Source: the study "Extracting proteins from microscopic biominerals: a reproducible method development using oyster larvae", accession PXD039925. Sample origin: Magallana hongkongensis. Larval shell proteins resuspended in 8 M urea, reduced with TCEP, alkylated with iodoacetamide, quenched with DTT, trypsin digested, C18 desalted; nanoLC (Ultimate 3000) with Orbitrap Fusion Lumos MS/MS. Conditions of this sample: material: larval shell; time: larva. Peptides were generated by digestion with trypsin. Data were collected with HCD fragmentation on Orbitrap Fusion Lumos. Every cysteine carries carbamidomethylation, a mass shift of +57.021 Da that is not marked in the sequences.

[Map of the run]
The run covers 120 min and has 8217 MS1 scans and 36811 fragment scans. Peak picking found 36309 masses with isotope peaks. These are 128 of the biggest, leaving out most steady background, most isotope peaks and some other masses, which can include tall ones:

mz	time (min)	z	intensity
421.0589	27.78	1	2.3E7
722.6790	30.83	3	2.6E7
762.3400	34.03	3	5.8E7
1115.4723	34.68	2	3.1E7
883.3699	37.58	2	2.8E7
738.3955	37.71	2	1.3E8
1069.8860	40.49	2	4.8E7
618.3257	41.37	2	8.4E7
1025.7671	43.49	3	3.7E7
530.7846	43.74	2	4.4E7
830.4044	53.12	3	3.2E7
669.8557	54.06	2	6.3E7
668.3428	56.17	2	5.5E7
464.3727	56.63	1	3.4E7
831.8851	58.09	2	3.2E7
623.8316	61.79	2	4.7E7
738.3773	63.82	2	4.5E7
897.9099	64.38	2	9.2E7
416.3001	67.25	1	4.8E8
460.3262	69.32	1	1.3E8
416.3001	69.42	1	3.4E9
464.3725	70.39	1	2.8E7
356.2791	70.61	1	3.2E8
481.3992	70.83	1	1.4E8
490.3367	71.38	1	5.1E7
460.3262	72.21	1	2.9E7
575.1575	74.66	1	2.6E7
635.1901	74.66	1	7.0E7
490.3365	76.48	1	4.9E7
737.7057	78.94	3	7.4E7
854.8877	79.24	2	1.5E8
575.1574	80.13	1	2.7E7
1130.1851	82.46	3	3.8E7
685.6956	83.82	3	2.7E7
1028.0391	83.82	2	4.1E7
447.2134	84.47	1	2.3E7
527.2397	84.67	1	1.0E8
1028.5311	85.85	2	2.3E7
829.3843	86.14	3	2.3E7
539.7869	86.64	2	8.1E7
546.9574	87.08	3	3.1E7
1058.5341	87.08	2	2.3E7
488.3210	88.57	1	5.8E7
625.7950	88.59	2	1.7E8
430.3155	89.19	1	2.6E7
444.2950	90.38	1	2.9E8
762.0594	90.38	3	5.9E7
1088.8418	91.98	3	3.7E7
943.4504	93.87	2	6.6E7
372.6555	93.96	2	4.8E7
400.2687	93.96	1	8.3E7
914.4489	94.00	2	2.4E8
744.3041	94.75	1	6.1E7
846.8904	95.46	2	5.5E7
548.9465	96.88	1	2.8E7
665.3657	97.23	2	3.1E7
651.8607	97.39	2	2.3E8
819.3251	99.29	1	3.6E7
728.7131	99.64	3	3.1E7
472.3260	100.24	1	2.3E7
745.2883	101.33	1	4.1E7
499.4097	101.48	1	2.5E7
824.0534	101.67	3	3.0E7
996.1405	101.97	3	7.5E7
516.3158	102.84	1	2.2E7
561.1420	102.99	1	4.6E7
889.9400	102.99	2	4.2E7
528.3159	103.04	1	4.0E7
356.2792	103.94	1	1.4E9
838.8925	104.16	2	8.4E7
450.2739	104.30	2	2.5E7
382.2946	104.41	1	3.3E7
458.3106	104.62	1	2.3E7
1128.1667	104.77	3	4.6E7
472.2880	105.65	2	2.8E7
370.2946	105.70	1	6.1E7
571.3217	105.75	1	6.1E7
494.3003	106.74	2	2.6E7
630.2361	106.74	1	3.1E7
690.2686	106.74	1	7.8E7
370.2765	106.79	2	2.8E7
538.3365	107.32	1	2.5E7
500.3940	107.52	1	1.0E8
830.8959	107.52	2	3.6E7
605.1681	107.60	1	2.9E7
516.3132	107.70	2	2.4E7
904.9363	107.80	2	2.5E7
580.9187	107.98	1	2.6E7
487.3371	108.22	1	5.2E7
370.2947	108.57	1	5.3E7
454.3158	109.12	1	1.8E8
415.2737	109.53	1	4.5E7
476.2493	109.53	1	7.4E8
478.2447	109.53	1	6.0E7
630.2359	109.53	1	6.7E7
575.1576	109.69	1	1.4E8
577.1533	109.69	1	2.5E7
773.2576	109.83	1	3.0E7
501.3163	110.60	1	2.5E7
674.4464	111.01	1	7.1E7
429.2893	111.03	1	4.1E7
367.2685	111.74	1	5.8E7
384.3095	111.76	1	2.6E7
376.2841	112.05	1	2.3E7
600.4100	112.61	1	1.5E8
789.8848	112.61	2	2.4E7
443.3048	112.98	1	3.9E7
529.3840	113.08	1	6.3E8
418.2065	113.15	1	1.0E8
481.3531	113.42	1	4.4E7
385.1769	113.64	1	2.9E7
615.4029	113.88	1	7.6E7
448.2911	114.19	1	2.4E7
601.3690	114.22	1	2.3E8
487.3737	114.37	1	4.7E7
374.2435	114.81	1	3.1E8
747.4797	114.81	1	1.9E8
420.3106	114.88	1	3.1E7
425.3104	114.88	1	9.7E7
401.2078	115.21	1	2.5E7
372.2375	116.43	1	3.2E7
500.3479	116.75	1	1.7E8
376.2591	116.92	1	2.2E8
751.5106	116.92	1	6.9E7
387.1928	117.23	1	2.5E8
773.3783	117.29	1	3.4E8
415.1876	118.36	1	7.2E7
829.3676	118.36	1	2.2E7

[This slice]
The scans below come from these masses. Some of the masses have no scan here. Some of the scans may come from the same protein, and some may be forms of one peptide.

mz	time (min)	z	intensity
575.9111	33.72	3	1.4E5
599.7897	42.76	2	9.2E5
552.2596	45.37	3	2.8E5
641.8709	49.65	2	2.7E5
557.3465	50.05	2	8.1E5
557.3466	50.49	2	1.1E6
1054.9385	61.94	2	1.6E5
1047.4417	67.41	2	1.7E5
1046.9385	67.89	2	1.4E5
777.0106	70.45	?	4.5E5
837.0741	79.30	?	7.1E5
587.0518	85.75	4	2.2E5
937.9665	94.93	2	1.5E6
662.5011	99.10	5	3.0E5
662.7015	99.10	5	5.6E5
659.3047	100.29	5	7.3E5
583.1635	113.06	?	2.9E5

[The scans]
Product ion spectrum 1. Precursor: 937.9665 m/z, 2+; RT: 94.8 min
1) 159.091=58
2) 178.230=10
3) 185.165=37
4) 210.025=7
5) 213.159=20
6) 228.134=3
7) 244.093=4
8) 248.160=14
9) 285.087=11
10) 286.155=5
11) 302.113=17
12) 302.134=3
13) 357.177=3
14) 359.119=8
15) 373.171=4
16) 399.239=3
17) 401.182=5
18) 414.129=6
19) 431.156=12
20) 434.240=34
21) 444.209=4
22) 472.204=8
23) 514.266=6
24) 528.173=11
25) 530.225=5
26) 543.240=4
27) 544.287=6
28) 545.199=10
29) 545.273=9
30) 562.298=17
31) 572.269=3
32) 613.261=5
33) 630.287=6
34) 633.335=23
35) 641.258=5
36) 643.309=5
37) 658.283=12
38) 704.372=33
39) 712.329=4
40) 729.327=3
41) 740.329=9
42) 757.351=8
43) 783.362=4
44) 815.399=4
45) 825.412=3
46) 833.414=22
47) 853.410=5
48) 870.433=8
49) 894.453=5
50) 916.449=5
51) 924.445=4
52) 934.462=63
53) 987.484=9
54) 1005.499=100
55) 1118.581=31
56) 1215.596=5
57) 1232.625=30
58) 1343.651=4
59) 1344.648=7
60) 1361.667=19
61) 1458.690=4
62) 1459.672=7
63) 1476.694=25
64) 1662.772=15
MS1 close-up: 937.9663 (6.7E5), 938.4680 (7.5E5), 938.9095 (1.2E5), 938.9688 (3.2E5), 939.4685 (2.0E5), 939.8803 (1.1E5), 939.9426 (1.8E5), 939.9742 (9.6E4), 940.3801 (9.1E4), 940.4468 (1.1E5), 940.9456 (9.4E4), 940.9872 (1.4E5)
Match: LVWDENLATEAAQWTK
Reliability: 99%
From: ShKT domain-containing protein (A0A8W8IAQ7, Magallana gigas)
Marked peaks: 159.091 imm W, 185.165 a_2, 213.159 b_2, 228.134 int(NL), 244.093 int(EN), 248.160 y_2, 286.155 int(VW), 302.113 int(WD), 302.134 int(ATE), 357.177 int(ENL), 359.119 int(DEN), 373.171 int(ATEA), 399.239 b_3, 401.182 int(VWD), 431.156 int(WDE), 434.240 y_3, 472.204 int(DENL), 514.266 b_4, 530.225 int(VWDE), 544.287 y_4-H2O, 545.199 int(WDEN), 545.273 y_4-NH3, 562.298 y_4, 633.335 y_5, 643.309 b_5, 704.372 y_6, 740.329 b_6-NH3, 757.351 b_6, 815.399 y_7-H2O, 833.414 y_7, 853.410 b_7-NH3, 870.433 b_7, 916.449 y_8-H2O, 924.445 b_8-NH3, 934.462 y_8, 987.484 y_9-H2O, 1005.499 y_9, 1118.581 y_10, 1215.596 y_11-NH3, 1232.625 y_11, 1343.651 y_12-H2O, 1344.648 y_12-NH3, 1361.667 y_12, 1458.690 y_13-H2O, 1459.672 y_13-NH3, 1476.694 y_13, 1662.772 y_14

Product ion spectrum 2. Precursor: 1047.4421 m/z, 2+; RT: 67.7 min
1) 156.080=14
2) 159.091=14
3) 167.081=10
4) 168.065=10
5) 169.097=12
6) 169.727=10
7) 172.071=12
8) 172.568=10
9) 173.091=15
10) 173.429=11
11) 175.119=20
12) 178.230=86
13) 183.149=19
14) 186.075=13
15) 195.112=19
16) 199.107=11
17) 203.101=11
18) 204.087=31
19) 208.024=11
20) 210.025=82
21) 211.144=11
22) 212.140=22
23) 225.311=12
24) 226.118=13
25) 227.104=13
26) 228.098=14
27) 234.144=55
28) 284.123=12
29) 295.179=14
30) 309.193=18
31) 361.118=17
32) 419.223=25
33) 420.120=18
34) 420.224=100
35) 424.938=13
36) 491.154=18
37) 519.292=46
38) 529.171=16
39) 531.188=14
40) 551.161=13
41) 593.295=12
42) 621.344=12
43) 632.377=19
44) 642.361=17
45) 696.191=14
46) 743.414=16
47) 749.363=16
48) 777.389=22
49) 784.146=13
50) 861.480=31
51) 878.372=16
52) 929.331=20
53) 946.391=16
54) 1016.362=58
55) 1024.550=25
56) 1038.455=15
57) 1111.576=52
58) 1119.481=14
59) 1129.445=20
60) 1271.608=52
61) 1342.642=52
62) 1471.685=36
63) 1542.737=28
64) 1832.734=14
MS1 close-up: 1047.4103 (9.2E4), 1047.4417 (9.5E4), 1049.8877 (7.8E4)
Match: MSGDCAEACSYTQLVWSK selected as M+1
Reliability: 99%
From: ShKT domain-containing protein (A0A8W8IAQ7, Magallana gigas)
Marked peaks: 159.091 imm W, 234.144 y_2, 361.118 int(CAE), 420.120 int(SGDC), 420.224 y_3, 519.292 y_4, 551.161 b_5, 632.377 y_5, 743.414 y_6-NH3, 861.480 y_7, 1024.550 y_8, 1111.576 y_9, 1271.608 y_10, 1342.642 y_11, 1471.685 y_12, 1542.737 y_13

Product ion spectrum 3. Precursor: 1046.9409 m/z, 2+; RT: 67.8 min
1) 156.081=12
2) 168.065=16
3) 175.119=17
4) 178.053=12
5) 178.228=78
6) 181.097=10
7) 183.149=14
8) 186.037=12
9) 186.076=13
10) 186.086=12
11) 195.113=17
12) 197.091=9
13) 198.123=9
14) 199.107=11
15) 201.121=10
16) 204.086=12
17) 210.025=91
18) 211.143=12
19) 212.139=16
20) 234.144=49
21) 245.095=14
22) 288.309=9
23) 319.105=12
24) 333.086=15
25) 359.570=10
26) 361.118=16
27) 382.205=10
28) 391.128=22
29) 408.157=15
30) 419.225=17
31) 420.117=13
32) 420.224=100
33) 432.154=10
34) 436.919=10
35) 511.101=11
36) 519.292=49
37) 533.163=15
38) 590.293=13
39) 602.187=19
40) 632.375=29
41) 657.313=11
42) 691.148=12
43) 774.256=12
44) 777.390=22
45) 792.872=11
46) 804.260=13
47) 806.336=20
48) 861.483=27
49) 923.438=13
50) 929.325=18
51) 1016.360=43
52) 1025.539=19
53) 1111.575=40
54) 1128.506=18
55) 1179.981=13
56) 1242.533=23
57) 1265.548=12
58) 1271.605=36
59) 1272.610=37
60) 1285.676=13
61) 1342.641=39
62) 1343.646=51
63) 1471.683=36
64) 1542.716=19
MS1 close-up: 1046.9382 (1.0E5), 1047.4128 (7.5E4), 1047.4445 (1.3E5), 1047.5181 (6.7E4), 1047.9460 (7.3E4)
Match: MSGDCAEACSYTQLVWSK
Reliability: 99%
From: ShKT domain-containing protein (A0A8W8IAQ7, Magallana gigas)
Marked peaks: 234.144 y_2, 319.105 int(ACS), 333.086 int(GDC), 361.118 int(CAE), 391.128 b_4, 420.117 int(SGDC), 420.224 y_3, 432.154 int(CAEA), 519.292 y_4, 632.375 y_5, 804.260 b_8-H2O, 861.483 y_7, 1111.575 y_9, 1271.605 y_10, 1272.610 y_10+i, 1342.641 y_11, 1343.646 y_11+i, 1471.683 y_12, 1542.716 y_13

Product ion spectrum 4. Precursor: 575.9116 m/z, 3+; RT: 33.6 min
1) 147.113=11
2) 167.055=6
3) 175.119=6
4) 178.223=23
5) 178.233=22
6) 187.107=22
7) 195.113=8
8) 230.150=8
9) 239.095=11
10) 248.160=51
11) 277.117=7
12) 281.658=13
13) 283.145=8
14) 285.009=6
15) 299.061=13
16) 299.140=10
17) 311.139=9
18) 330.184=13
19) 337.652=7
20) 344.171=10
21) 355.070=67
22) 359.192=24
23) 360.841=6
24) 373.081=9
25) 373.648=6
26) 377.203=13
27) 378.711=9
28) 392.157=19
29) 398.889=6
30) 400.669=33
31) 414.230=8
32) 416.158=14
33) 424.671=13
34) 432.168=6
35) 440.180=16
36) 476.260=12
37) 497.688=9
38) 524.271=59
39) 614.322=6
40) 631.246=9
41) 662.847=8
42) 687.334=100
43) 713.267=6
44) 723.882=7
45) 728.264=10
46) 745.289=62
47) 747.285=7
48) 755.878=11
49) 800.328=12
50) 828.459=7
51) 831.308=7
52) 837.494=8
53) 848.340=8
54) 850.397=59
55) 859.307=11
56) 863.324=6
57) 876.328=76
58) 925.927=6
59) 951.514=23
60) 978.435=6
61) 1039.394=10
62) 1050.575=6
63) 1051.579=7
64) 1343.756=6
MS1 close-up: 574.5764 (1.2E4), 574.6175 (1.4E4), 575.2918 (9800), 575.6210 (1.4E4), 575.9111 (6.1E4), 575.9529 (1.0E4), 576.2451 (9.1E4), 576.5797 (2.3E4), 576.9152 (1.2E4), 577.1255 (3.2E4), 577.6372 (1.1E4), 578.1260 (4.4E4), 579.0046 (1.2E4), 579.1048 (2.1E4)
Match: YGSHGENMYYFETK
Reliability: 99%
From: ShKT domain-containing protein (A0A8W8IAQ7, Magallana gigas)
Marked peaks: 147.113 y_1, 230.150 y_2-H2O, 248.160 y_2, 277.117 int(FE), 283.145 int(YF-CO), 311.139 int(YF), 344.171 y_5²⁺, 359.192 y_3-H2O, 377.203 y_3, 440.180 int(YFE), 524.271 y_4, 631.246 b_6, 687.334 y_5, 728.264 b_7-NH3, 745.289 b_7, 848.340 a_8, 850.397 y_6, 859.307 b_8-NH3, 876.328 b_8, 1039.394 b_9

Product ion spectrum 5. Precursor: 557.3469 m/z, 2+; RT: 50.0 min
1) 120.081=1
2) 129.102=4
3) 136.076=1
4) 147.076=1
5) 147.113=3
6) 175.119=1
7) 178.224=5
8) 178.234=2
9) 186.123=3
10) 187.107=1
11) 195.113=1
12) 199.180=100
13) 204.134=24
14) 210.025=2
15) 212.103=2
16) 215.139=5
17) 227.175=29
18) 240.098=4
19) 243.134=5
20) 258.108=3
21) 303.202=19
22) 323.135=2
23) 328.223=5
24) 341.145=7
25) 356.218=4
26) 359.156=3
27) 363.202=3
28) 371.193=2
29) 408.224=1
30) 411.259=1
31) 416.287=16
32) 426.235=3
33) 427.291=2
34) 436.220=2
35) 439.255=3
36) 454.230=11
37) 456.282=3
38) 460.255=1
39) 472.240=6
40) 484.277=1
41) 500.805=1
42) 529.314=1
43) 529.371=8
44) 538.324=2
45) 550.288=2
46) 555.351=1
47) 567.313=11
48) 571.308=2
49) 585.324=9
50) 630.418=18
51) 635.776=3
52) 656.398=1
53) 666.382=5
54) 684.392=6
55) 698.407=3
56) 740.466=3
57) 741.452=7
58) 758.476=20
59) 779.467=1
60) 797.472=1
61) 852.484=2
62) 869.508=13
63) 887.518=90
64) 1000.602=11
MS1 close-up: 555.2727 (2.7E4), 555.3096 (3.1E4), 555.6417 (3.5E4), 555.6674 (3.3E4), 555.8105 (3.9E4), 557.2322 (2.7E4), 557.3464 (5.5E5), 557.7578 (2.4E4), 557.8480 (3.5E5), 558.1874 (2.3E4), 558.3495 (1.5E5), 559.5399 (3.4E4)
Match: LIEQTLLVGK
Reliability: 99%
From: ShKT domain-containing protein (A0A8W8IAQ7, Magallana gigas)
Marked peaks: 129.102 y_1-H2O, 147.113 y_1, 186.123 y_2-H2O, 187.107 y_2-NH3, 199.180 a_2, 204.134 y_2, 215.139 int(TL), 227.175 b_2, 240.098 int(EQ-H2O), 243.134 int(IE), 258.108 int(EQ), 303.202 y_3, 328.223 a_3, 341.145 int(EQT-H2O), 356.218 b_3, 359.156 int(EQT), 371.193 int(IEQ), 416.287 y_4, 427.291 int(TLLV), 456.282 a_4, 472.240 int(IEQT), 484.277 b_4, 500.805 y_9²⁺, 529.371 y_5, 567.313 b_5-H2O, 585.324 b_5, 630.418 y_6, 698.407 b_6, 740.466 y_7-H2O, 741.452 y_7-NH3, 758.476 y_7, 869.508 y_8-H2O, 887.518 y_8, 1000.602 y_9

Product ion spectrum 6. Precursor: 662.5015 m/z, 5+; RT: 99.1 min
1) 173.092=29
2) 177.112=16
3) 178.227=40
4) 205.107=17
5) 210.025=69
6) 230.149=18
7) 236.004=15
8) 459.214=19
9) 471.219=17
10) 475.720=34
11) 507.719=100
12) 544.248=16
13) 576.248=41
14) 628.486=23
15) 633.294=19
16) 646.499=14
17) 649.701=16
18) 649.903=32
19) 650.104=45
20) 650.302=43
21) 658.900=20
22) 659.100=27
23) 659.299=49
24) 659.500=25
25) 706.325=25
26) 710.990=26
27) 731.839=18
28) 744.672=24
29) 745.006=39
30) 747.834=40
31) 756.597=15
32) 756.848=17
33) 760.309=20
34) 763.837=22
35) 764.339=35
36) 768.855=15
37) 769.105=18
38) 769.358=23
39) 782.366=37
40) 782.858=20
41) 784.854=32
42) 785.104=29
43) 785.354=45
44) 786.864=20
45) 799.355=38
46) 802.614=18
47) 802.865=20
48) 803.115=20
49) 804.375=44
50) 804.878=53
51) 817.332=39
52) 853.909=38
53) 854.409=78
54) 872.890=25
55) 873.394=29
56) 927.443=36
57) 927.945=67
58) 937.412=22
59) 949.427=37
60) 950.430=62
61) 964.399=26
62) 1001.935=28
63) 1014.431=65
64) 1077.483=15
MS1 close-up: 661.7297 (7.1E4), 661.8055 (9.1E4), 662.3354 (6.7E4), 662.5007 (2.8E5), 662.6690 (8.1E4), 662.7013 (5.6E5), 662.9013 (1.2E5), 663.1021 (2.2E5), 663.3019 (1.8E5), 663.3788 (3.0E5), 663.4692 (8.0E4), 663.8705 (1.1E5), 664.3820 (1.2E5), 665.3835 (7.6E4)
Match: TADKDNDGFLTKEEFADFLHPEEAEHM[Oxidation]R
Reliability: 98%
From: Reticulocalbin-3 (CGI_10008850, K1PH89, Magallana gigas)
Marked peaks: 173.092 b_2, 459.214 y_3, 471.219 y_11³⁺, 475.720 y_8-CH4SO²⁺, 507.719 y_8²⁺, 544.248 y_9-CH4SO²⁺, 576.248 y_9²⁺, 649.701 precursor-CH4SO⁵⁺, 649.903 precursor-CH4SO⁵⁺+i, 650.104 precursor-CH4SO⁵⁺+2i, 650.302 precursor-CH4SO⁵⁺+3i, 658.900 precursor-H2O⁵⁺, 659.100 precursor-NH3⁵⁺, 659.299 y_5, 706.325 y_11²⁺, 710.990 y_17³⁺, 731.839 y_12-CH4SO²⁺, 744.672 y_18³⁺, 745.006 y_18³⁺+i, 760.309 b_7, 763.837 y_12²⁺, 764.339 y_12²⁺+i, 782.366 y_19³⁺, 782.858 b_14²⁺, 799.355 y_13²⁺, 817.332 b_8, 872.890 y_14²⁺, 873.394 y_14²⁺+i, 937.412 y_15²⁺, 949.427 b_17²⁺, 950.430 y_8-CH4SO, 964.399 b_9, 1001.935 y_16²⁺, 1014.431 y_8, 1077.483 b_10

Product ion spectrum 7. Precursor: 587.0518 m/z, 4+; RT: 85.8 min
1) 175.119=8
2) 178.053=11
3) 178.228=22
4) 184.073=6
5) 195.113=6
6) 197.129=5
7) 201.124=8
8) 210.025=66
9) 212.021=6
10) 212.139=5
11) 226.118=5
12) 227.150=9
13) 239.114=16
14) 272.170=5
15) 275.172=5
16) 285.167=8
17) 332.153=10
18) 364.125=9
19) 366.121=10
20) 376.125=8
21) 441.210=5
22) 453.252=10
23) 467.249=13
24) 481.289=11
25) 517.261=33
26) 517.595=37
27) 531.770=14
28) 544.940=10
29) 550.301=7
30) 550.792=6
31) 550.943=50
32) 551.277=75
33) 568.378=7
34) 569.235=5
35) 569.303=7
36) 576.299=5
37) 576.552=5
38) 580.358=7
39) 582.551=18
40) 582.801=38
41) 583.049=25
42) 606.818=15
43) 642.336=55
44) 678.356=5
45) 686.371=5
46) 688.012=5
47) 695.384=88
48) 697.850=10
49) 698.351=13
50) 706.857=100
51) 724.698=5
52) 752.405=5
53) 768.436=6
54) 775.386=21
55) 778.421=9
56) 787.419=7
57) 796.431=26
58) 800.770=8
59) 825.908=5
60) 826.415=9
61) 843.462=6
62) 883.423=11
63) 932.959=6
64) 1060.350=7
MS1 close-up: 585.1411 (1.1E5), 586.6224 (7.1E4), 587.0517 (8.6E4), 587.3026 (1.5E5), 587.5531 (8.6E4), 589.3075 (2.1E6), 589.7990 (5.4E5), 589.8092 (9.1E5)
Match: RQPVVDTHEANFFTFQRPR
Reliability: 99%
From: ShKT domain-containing protein (A0A8W8IAQ7, Magallana gigas)
Marked peaks: 175.119 y_1, 197.129 int(PV), 226.118 int(QP), 239.114 int(TH), 272.170 y_2, 285.167 b_2, 467.249 b_8²⁺, 481.289 b_4, 517.261 y_12³⁺, 517.595 y_12³⁺+i, 531.770 b_9²⁺, 550.943 y_13³⁺, 551.277 y_13³⁺+i, 580.358 b_5, 582.551 precursor-H2O⁴⁺, 582.801 precursor-NH3⁴⁺, 583.049 precursor-NH3⁴⁺+i, 606.818 y_9²⁺, 642.336 y_10²⁺, 678.356 b_6-NH3, 686.371 y_5-NH3, 695.384 b_6, 697.850 b_12²⁺, 698.351 y_11-NH3²⁺, 706.857 y_11²⁺, 768.436 a_7, 775.386 y_12²⁺, 778.421 b_7-H2O, 787.419 y_6-NH3, 796.431 b_7, 825.908 y_13²⁺, 826.415 y_13²⁺+i, 883.423 y_14²⁺, 932.959 y_15²⁺

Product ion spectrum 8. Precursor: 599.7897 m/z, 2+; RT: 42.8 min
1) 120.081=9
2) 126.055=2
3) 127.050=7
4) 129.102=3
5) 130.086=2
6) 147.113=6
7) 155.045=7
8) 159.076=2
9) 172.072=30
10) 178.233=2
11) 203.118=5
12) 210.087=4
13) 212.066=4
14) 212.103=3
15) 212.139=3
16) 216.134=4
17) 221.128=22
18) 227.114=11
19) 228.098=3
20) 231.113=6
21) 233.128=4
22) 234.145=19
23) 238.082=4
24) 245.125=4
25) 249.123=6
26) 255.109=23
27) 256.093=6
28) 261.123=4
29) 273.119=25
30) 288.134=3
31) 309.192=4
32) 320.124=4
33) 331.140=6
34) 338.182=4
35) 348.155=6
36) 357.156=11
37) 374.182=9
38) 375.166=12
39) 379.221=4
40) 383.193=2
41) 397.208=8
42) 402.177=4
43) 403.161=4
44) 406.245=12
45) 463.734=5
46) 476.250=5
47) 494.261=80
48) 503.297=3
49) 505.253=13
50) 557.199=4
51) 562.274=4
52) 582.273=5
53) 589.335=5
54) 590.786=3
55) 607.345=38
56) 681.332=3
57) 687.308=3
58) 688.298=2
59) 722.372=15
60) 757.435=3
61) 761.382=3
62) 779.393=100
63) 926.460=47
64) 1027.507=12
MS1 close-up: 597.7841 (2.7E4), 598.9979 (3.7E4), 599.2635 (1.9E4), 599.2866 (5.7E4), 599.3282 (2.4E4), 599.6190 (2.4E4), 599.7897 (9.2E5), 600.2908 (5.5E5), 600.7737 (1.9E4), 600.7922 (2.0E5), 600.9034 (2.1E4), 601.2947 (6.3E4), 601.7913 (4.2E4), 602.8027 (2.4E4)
Match: GNTFGDLPYSK
Reliability: 99%
From: ShKT domain-containing protein (A0A8W8IAQ7, Magallana gigas)
Marked peaks: 120.081 imm F, 129.102 y_1-H2O, 130.086 y_1-NH3, 147.113 y_1, 155.045 b_2-NH3, 172.072 b_2, 216.134 y_2-H2O, 221.128 int(TF-CO), 231.113 int(TF-H2O), 233.128 int(PY-CO), 234.145 y_2, 245.125 a_3, 249.123 int(TF), 255.109 b_3-H2O, 256.093 b_3-NH3, 261.123 int(PY), 273.119 b_3, 320.124 int(FGD), 348.155 int(PYS), 383.193 int(GDLP), 397.208 y_3, 402.177 b_4-H2O, 403.161 b_4-NH3, 463.734 y_8²⁺, 476.250 y_4-H2O, 494.261 y_4, 505.253 y_9-H2O²⁺, 562.274 y_10-H2O²⁺, 589.335 y_5-H2O, 590.786 precursor-H2O²⁺, 607.345 y_5, 687.308 b_7-H2O, 688.298 b_7-NH3, 722.372 y_6, 761.382 y_7-H2O, 779.393 y_7, 926.460 y_8, 1027.507 y_9

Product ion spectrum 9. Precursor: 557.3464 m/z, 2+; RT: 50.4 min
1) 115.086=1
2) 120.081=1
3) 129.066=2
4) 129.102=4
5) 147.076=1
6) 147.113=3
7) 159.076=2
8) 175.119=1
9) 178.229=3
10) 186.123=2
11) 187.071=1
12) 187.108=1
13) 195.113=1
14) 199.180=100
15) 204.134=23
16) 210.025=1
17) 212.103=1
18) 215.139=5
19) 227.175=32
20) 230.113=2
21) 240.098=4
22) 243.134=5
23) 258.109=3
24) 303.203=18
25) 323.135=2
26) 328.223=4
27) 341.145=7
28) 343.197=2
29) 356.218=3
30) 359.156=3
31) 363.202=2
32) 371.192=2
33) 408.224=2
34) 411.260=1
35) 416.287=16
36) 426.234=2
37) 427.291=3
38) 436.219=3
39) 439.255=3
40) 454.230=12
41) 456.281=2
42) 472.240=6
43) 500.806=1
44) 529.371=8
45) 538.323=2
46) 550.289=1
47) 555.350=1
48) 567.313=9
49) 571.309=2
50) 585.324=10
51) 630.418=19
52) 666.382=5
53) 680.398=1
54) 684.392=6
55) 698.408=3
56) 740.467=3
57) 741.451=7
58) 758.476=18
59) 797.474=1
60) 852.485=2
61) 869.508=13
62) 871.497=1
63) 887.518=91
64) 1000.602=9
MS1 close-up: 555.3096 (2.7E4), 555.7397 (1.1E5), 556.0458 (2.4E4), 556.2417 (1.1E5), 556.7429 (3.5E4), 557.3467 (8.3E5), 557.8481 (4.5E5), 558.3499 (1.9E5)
Same precursor as scan 5 and at about the same time. Recurring here: that scan's y_3, y_4, y_5, y_6, y_7, y_8, y_9 and y_9²⁺.
Match: LIEQTLLVGK
Reliability: 99%
From: ShKT domain-containing protein (A0A8W8IAQ7, Magallana gigas)
Marked peaks: 129.102 y_1-H2O, 147.113 y_1, 186.123 y_2-H2O, 187.108 y_2-NH3, 199.180 a_2, 204.134 y_2, 212.103 int(QT-H2O), 215.139 int(TL), 227.175 b_2, 230.113 int(QT), 240.098 int(EQ-H2O), 243.134 int(IE), 258.109 int(EQ), 303.203 y_3, 328.223 a_3, 341.145 int(EQT-H2O), 343.197 int(QTL), 356.218 b_3, 359.156 int(EQT), 371.192 int(IEQ), 416.287 y_4, 427.291 int(TLLV), 456.281 int(QTLL), 472.240 int(IEQT), 500.806 y_9²⁺, 529.371 y_5, 567.313 b_5-H2O, 585.324 b_5, 630.418 y_6, 680.398 b_6-H2O, 698.408 b_6, 740.467 y_7-H2O, 741.451 y_7-NH3, 758.476 y_7, 869.508 y_8-H2O, 887.518 y_8, 1000.602 y_9

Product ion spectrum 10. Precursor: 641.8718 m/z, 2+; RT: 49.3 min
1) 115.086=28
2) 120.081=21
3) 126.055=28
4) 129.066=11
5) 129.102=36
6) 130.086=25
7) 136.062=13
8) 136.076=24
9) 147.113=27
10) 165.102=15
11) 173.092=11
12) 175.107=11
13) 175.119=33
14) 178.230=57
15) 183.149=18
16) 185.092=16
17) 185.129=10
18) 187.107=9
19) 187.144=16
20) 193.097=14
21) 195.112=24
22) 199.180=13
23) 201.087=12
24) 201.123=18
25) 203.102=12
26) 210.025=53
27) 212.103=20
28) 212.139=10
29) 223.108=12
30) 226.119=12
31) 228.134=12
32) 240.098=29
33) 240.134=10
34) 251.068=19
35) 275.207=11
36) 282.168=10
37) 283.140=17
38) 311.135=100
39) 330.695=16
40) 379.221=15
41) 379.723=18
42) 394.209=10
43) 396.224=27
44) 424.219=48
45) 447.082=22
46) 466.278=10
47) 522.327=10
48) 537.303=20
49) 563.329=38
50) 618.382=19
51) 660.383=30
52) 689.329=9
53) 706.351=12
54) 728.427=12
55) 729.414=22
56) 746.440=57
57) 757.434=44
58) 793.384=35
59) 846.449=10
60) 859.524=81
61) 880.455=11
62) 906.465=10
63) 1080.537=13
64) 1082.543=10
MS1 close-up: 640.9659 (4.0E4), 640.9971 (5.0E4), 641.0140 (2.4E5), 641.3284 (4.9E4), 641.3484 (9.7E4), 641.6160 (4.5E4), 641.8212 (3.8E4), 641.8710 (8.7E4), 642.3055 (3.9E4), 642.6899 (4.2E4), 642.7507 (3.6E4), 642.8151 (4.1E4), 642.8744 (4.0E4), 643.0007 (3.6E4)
Match: [Gln->pyro-Glu]-QQALIQETLKK
Reliability: 99%
From: ShKT domain-containing protein (A0A8W8IAQ7, Magallana gigas)
Marked peaks: 129.102 y_1-H2O, 130.086 y_1-NH3, 147.113 y_1, 212.103 a_2, 240.098 b_2, 275.207 y_2, 283.140 a_3, 311.135 b_3, 396.224 a_4, 424.219 b_4, 522.327 y_9²⁺, 537.303 b_5, 618.382 y_5, 728.427 y_6-H2O, 729.414 y_6-NH3, 746.440 y_6, 859.524 y_7

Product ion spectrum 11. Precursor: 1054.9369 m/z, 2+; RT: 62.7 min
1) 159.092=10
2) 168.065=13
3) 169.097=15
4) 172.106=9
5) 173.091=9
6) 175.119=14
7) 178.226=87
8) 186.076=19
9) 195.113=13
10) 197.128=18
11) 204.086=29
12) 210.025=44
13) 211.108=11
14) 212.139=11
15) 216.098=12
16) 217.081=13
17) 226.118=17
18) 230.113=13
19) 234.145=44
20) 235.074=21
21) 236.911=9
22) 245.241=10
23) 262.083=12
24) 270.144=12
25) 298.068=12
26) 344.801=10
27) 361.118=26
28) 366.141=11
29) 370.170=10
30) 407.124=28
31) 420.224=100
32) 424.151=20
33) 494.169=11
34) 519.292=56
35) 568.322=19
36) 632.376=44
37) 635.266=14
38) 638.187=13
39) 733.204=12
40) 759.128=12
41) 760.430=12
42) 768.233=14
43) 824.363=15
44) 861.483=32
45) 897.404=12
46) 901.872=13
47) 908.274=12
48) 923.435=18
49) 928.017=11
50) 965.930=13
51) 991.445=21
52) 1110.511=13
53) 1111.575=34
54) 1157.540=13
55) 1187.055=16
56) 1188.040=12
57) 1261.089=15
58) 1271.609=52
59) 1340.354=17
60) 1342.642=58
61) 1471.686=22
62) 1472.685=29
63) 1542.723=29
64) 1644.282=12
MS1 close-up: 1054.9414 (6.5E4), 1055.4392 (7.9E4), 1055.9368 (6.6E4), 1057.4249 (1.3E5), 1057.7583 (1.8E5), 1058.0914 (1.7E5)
Against scan 3, this peptide measures about 15.99 Da heavier. The peaks in common include that scan's y_4, y_5, y_7, y_9, y_10, y_11, y_12 and y_13. Shifted by that mass: that scan's b_4 to 407.124.
Match: M[Oxidation]SGDCAEACSYTQLVWSK
Reliability: 99%
From: ShKT domain-containing protein (A0A8W8IAQ7, Magallana gigas)
Marked peaks: 159.092 imm W, 230.113 int(TQ), 234.145 y_2, 235.074 b_2, 361.118 int(CAE), 407.124 b_4, 420.224 y_3, 519.292 y_4, 632.376 y_5, 638.187 b_6, 760.430 y_6, 861.483 y_7, 1111.575 y_9, 1271.609 y_10, 1342.642 y_11, 1471.686 y_12, 1472.685 y_12+i, 1542.723 y_13

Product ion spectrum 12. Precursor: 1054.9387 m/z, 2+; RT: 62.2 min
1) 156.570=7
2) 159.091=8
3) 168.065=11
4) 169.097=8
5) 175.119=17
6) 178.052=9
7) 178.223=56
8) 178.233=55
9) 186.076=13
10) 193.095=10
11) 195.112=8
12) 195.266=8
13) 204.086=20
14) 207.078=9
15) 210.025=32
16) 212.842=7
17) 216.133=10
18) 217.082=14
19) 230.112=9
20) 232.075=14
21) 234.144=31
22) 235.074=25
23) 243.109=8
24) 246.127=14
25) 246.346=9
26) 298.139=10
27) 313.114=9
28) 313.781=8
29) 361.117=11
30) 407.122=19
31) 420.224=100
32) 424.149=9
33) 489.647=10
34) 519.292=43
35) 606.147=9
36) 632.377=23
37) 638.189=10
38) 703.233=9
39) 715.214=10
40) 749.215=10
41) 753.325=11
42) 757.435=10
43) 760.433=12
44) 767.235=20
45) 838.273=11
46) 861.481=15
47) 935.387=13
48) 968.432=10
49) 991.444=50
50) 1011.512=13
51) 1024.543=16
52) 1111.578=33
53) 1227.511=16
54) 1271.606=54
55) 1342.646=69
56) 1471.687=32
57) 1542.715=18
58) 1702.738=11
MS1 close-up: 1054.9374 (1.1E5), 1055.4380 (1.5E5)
The same precursor as scan 11 and at about the same time. The peaks in common include that scan's y_5, y_6, y_7, y_9, y_10, y_11, y_12 and y_13.
Match: M[Oxidation]SGDCAEACSYTQLVWSK
Reliability: 99%
From: ShKT domain-containing protein (A0A8W8IAQ7, Magallana gigas)
Marked peaks: 159.091 imm W, 207.078 a_2, 216.133 y_2-H2O, 230.112 int(TQ), 232.075 int(CA), 234.144 y_2, 235.074 b_2, 361.117 int(CAE), 407.122 b_4, 420.224 y_3, 519.292 y_4, 632.377 y_5, 638.189 b_6, 703.233 b_7-CH4SO, 749.215 b_7-H2O, 760.433 y_6, 767.235 b_7, 838.273 b_8, 861.481 y_7, 1024.543 y_8, 1111.578 y_9, 1271.606 y_10, 1342.646 y_11, 1471.687 y_12, 1542.715 y_13

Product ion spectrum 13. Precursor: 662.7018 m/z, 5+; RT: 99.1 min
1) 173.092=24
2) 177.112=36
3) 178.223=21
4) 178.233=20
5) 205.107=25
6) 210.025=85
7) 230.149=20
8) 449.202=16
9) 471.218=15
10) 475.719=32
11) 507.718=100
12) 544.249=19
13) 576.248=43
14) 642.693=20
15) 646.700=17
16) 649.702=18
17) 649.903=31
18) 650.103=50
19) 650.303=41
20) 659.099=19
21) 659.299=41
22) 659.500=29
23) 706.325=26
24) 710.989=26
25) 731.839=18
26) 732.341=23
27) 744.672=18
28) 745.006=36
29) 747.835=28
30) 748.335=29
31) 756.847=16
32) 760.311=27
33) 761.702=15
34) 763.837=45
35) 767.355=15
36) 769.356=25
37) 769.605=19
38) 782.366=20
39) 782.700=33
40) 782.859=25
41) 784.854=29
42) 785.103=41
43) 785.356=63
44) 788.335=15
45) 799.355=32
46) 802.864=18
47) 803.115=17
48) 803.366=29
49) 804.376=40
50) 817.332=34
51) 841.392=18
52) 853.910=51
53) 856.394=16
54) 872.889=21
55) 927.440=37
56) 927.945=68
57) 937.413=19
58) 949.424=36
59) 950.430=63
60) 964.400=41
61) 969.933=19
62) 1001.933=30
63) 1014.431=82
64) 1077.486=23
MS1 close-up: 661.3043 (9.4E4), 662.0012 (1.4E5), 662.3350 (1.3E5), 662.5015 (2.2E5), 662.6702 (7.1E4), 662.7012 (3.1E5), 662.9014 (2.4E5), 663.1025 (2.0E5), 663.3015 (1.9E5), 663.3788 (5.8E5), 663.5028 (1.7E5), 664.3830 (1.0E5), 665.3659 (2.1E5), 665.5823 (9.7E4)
Match: TADKDNDGFLTKEEFADFLHPEEAEHM[Oxidation]R selected as M+1
Reliability: 98%
From: Reticulocalbin-3 (CGI_10008850, K1PH89, Magallana gigas)
Marked peaks: 173.092 b_2, 471.218 y_11³⁺, 475.719 y_8-CH4SO²⁺, 507.718 y_8²⁺, 544.249 y_9-CH4SO²⁺, 576.248 y_9²⁺, 649.702 precursor-CH4SO⁵⁺, 649.903 precursor-CH4SO⁵⁺+i, 650.103 precursor-CH4SO⁵⁺+2i, 650.303 precursor-CH4SO⁵⁺+3i, 659.099 precursor-NH3⁵⁺, 659.299 y_5, 706.325 y_11²⁺, 710.989 y_17³⁺, 731.839 y_12-CH4SO²⁺, 732.341 y_12-CH4SO²⁺+i, 744.672 y_18³⁺, 745.006 y_18³⁺+i, 760.311 b_7, 763.837 y_12²⁺, 767.355 y_13-CH4SO²⁺, 782.366 y_19³⁺, 782.700 y_19³⁺+i, 782.859 b_14²⁺, 788.335 y_6, 799.355 y_13²⁺, 817.332 b_8, 856.394 b_15²⁺, 872.889 y_14²⁺, 937.413 y_15²⁺, 949.424 b_17²⁺, 950.430 y_8-CH4SO, 964.400 b_9, 969.933 y_16-CH4SO²⁺, 1001.933 y_16²⁺, 1014.431 y_8, 1077.486 b_10

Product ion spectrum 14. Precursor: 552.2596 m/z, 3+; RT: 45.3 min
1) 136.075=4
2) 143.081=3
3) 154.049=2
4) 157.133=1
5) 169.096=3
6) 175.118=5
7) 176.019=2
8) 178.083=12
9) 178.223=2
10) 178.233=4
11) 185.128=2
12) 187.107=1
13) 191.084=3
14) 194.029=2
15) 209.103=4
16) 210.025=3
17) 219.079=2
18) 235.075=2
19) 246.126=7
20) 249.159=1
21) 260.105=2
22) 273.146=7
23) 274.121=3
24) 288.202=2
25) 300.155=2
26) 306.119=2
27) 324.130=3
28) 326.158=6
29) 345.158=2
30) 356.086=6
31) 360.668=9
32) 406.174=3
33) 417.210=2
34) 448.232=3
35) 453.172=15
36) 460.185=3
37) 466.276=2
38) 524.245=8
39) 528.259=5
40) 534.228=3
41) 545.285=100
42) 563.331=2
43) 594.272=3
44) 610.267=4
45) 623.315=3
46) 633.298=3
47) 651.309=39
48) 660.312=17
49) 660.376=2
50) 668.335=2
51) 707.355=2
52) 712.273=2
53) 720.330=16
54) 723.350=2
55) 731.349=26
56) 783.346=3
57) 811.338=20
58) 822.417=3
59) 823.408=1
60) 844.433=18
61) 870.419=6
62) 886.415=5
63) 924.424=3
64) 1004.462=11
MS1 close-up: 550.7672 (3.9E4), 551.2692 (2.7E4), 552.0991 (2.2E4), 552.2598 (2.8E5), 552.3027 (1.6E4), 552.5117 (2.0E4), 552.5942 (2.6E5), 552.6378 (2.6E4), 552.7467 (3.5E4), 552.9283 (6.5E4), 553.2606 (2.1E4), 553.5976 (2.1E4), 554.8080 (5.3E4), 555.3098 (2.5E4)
Match: HADEVVCLADPCLR
Reliability: 75%
Marked peaks: 157.133 int(LA-CO), 175.118 y_1, 185.128 int(LA), 209.103 b_2, 246.126 int(CL-CO), 260.105 int(VC), 273.146 y_4²⁺, 274.121 int(CL), 288.202 y_2, 300.155 int(LAD), 306.119 b_3-H2O, 324.130 b_3, 326.158 b_6²⁺, 345.158 int(CLA), 406.174 b_7²⁺, 448.232 y_3, 453.172 b_4, 460.185 int(CLAD), 528.259 y_4-NH3, 534.228 b_5-H2O, 545.285 y_4, 623.315 a_6, 633.298 b_6-H2O, 651.309 b_6, 660.312 y_5, 731.349 y_6, 783.346 a_7, 811.338 b_7, 844.433 y_7, 924.424 b_8, 1004.462 y_8

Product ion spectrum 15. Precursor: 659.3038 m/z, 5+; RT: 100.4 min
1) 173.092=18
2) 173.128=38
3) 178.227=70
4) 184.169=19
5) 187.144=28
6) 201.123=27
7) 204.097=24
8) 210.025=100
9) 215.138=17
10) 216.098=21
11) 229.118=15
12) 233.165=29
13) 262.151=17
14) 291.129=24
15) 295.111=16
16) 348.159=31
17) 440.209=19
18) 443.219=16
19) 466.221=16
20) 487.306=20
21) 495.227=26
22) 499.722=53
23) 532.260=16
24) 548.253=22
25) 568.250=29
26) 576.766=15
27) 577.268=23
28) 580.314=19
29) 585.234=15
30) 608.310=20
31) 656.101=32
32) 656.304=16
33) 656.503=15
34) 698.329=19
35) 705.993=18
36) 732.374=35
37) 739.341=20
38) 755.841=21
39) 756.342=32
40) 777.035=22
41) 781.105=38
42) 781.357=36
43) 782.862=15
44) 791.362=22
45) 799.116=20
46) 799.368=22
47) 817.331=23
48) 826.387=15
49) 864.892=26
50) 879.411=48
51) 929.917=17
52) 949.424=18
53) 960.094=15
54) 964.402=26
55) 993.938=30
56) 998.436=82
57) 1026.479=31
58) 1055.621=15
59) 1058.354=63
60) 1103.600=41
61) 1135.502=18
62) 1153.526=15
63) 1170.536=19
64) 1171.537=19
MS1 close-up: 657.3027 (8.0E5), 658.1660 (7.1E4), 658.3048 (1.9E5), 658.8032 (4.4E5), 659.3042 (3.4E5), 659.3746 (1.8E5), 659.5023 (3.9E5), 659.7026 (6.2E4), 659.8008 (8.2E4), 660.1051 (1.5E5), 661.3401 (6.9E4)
Compared with scan 6, this peptide measures about 15.99 Da lighter. Shared peaks include scan 6's b_2, b_8, b_9, b_14²⁺ and b_17²⁺. Shifted by that mass, divided by the ion's charge: that scan's y_3 to 443.219, y_8 to 998.436, y_8²⁺ to 499.722, y_9²⁺ to 568.250, y_11²⁺ to 698.329.
Match: TADKDNDGFLTKEEFADFLHPEEAEHMR
Reliability: 90%
From: Reticulocalbin-3 (CGI_10008850, K1PH89, Magallana gigas)
Marked peaks: 173.092 b_2, 443.219 y_3, 499.722 y_8²⁺, 568.250 y_9²⁺, 698.329 y_11²⁺, 739.341 y_18³⁺, 755.841 y_12²⁺, 756.342 y_12²⁺+i, 777.035 y_19³⁺, 782.862 b_14²⁺, 791.362 y_13²⁺, 817.331 b_8, 864.892 y_14²⁺, 949.424 b_17²⁺, 964.402 b_9, 993.938 y_16²⁺, 998.436 y_8, 1135.502 y_9

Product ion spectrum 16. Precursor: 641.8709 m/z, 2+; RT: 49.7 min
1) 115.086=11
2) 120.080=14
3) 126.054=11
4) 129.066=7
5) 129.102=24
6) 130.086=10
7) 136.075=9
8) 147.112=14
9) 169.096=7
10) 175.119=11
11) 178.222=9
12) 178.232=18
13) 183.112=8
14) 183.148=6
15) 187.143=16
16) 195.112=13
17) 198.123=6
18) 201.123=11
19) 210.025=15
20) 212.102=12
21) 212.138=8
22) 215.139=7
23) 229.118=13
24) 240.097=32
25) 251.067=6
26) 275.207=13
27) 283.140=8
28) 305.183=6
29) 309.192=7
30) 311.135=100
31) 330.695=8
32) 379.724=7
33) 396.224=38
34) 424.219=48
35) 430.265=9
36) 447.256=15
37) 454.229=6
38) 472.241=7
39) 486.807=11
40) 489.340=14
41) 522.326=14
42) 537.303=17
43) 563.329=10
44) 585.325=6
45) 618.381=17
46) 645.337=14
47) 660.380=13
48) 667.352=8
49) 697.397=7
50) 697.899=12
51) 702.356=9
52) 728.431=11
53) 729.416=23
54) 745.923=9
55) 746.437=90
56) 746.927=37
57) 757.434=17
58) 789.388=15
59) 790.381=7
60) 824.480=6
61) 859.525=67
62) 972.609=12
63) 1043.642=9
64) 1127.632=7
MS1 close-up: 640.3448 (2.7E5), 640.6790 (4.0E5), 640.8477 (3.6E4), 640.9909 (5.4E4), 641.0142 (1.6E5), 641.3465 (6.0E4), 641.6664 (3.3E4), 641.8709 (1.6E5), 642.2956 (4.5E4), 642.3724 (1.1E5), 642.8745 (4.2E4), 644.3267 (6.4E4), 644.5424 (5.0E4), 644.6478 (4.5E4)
Same precursor as scan 10 and at about the same time. Shared peaks include scan 10's b_4, b_5, y_1, y_2, y_5, y_6, y_7 and y_9²⁺.
Match: [Gln->pyro-Glu]-QQALIQETLKK
Reliability: 99%
From: ShKT domain-containing protein (A0A8W8IAQ7, Magallana gigas)
Marked peaks: 129.102 y_1-H2O, 130.086 y_1-NH3, 147.112 y_1, 187.143 int(TL-CO), 212.102 a_2, 215.139 int(TL), 240.097 b_2, 275.207 y_2, 283.140 a_3, 311.135 b_3, 396.224 a_4, 424.219 b_4, 430.265 y_7²⁺, 472.241 int(IQET), 486.807 y_8²⁺, 489.340 y_4, 522.326 y_9²⁺, 537.303 b_5, 618.381 y_5, 728.431 y_6-H2O, 729.416 y_6-NH3, 746.437 y_6, 859.525 y_7, 972.609 y_8, 1043.642 y_9

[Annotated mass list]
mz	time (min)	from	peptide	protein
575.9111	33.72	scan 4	YGSHGENMYYFETK	ShKT domain-containing protein (A0A8W8IAQ7)
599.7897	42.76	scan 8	GNTFGDLPYSK	ShKT domain-containing protein (A0A8W8IAQ7)
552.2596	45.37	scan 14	HADEVVCLADPCLR (uncertain)	-
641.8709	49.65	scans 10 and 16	[Gln->pyro-Glu]-QQALIQETLKK	ShKT domain-containing protein (A0A8W8IAQ7)
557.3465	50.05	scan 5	LIEQTLLVGK	ShKT domain-containing protein (A0A8W8IAQ7)
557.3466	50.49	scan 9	LIEQTLLVGK	ShKT domain-containing protein (A0A8W8IAQ7)
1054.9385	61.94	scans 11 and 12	M[Oxidation]SGDCAEACSYTQLVWSK	ShKT domain-containing protein (A0A8W8IAQ7)
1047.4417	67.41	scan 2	MSGDCAEACSYTQLVWSK selected as M+1	ShKT domain-containing protein (A0A8W8IAQ7)
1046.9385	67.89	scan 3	MSGDCAEACSYTQLVWSK	ShKT domain-containing protein (A0A8W8IAQ7)
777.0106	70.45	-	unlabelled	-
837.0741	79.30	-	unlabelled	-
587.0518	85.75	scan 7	RQPVVDTHEANFFTFQRPR	ShKT domain-containing protein (A0A8W8IAQ7)
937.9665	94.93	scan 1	LVWDENLATEAAQWTK	ShKT domain-containing protein (A0A8W8IAQ7)
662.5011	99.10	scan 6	TADKDNDGFLTKEEFADFLHPEEAEHM[Oxidation]R	Reticulocalbin-3 (K1PH89)
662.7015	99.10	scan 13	TADKDNDGFLTKEEFADFLHPEEAEHM[Oxidation]R selected as M+1	Reticulocalbin-3 (K1PH89)
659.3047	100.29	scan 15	TADKDNDGFLTKEEFADFLHPEEAEHMR	Reticulocalbin-3 (K1PH89)
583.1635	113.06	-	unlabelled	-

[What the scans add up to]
- Scans 1, 2, 3, 4, 5, 7, 8, 9, 10, 11, 12 and 16: 7 peptides of ShKT domain-containing protein (A0A8W8IAQ7, Magallana gigas). These scans cover residues 52-67, 75-88, 111-128, 163-173, 232-242, 256-265 and 349-367 of its 1337 residues.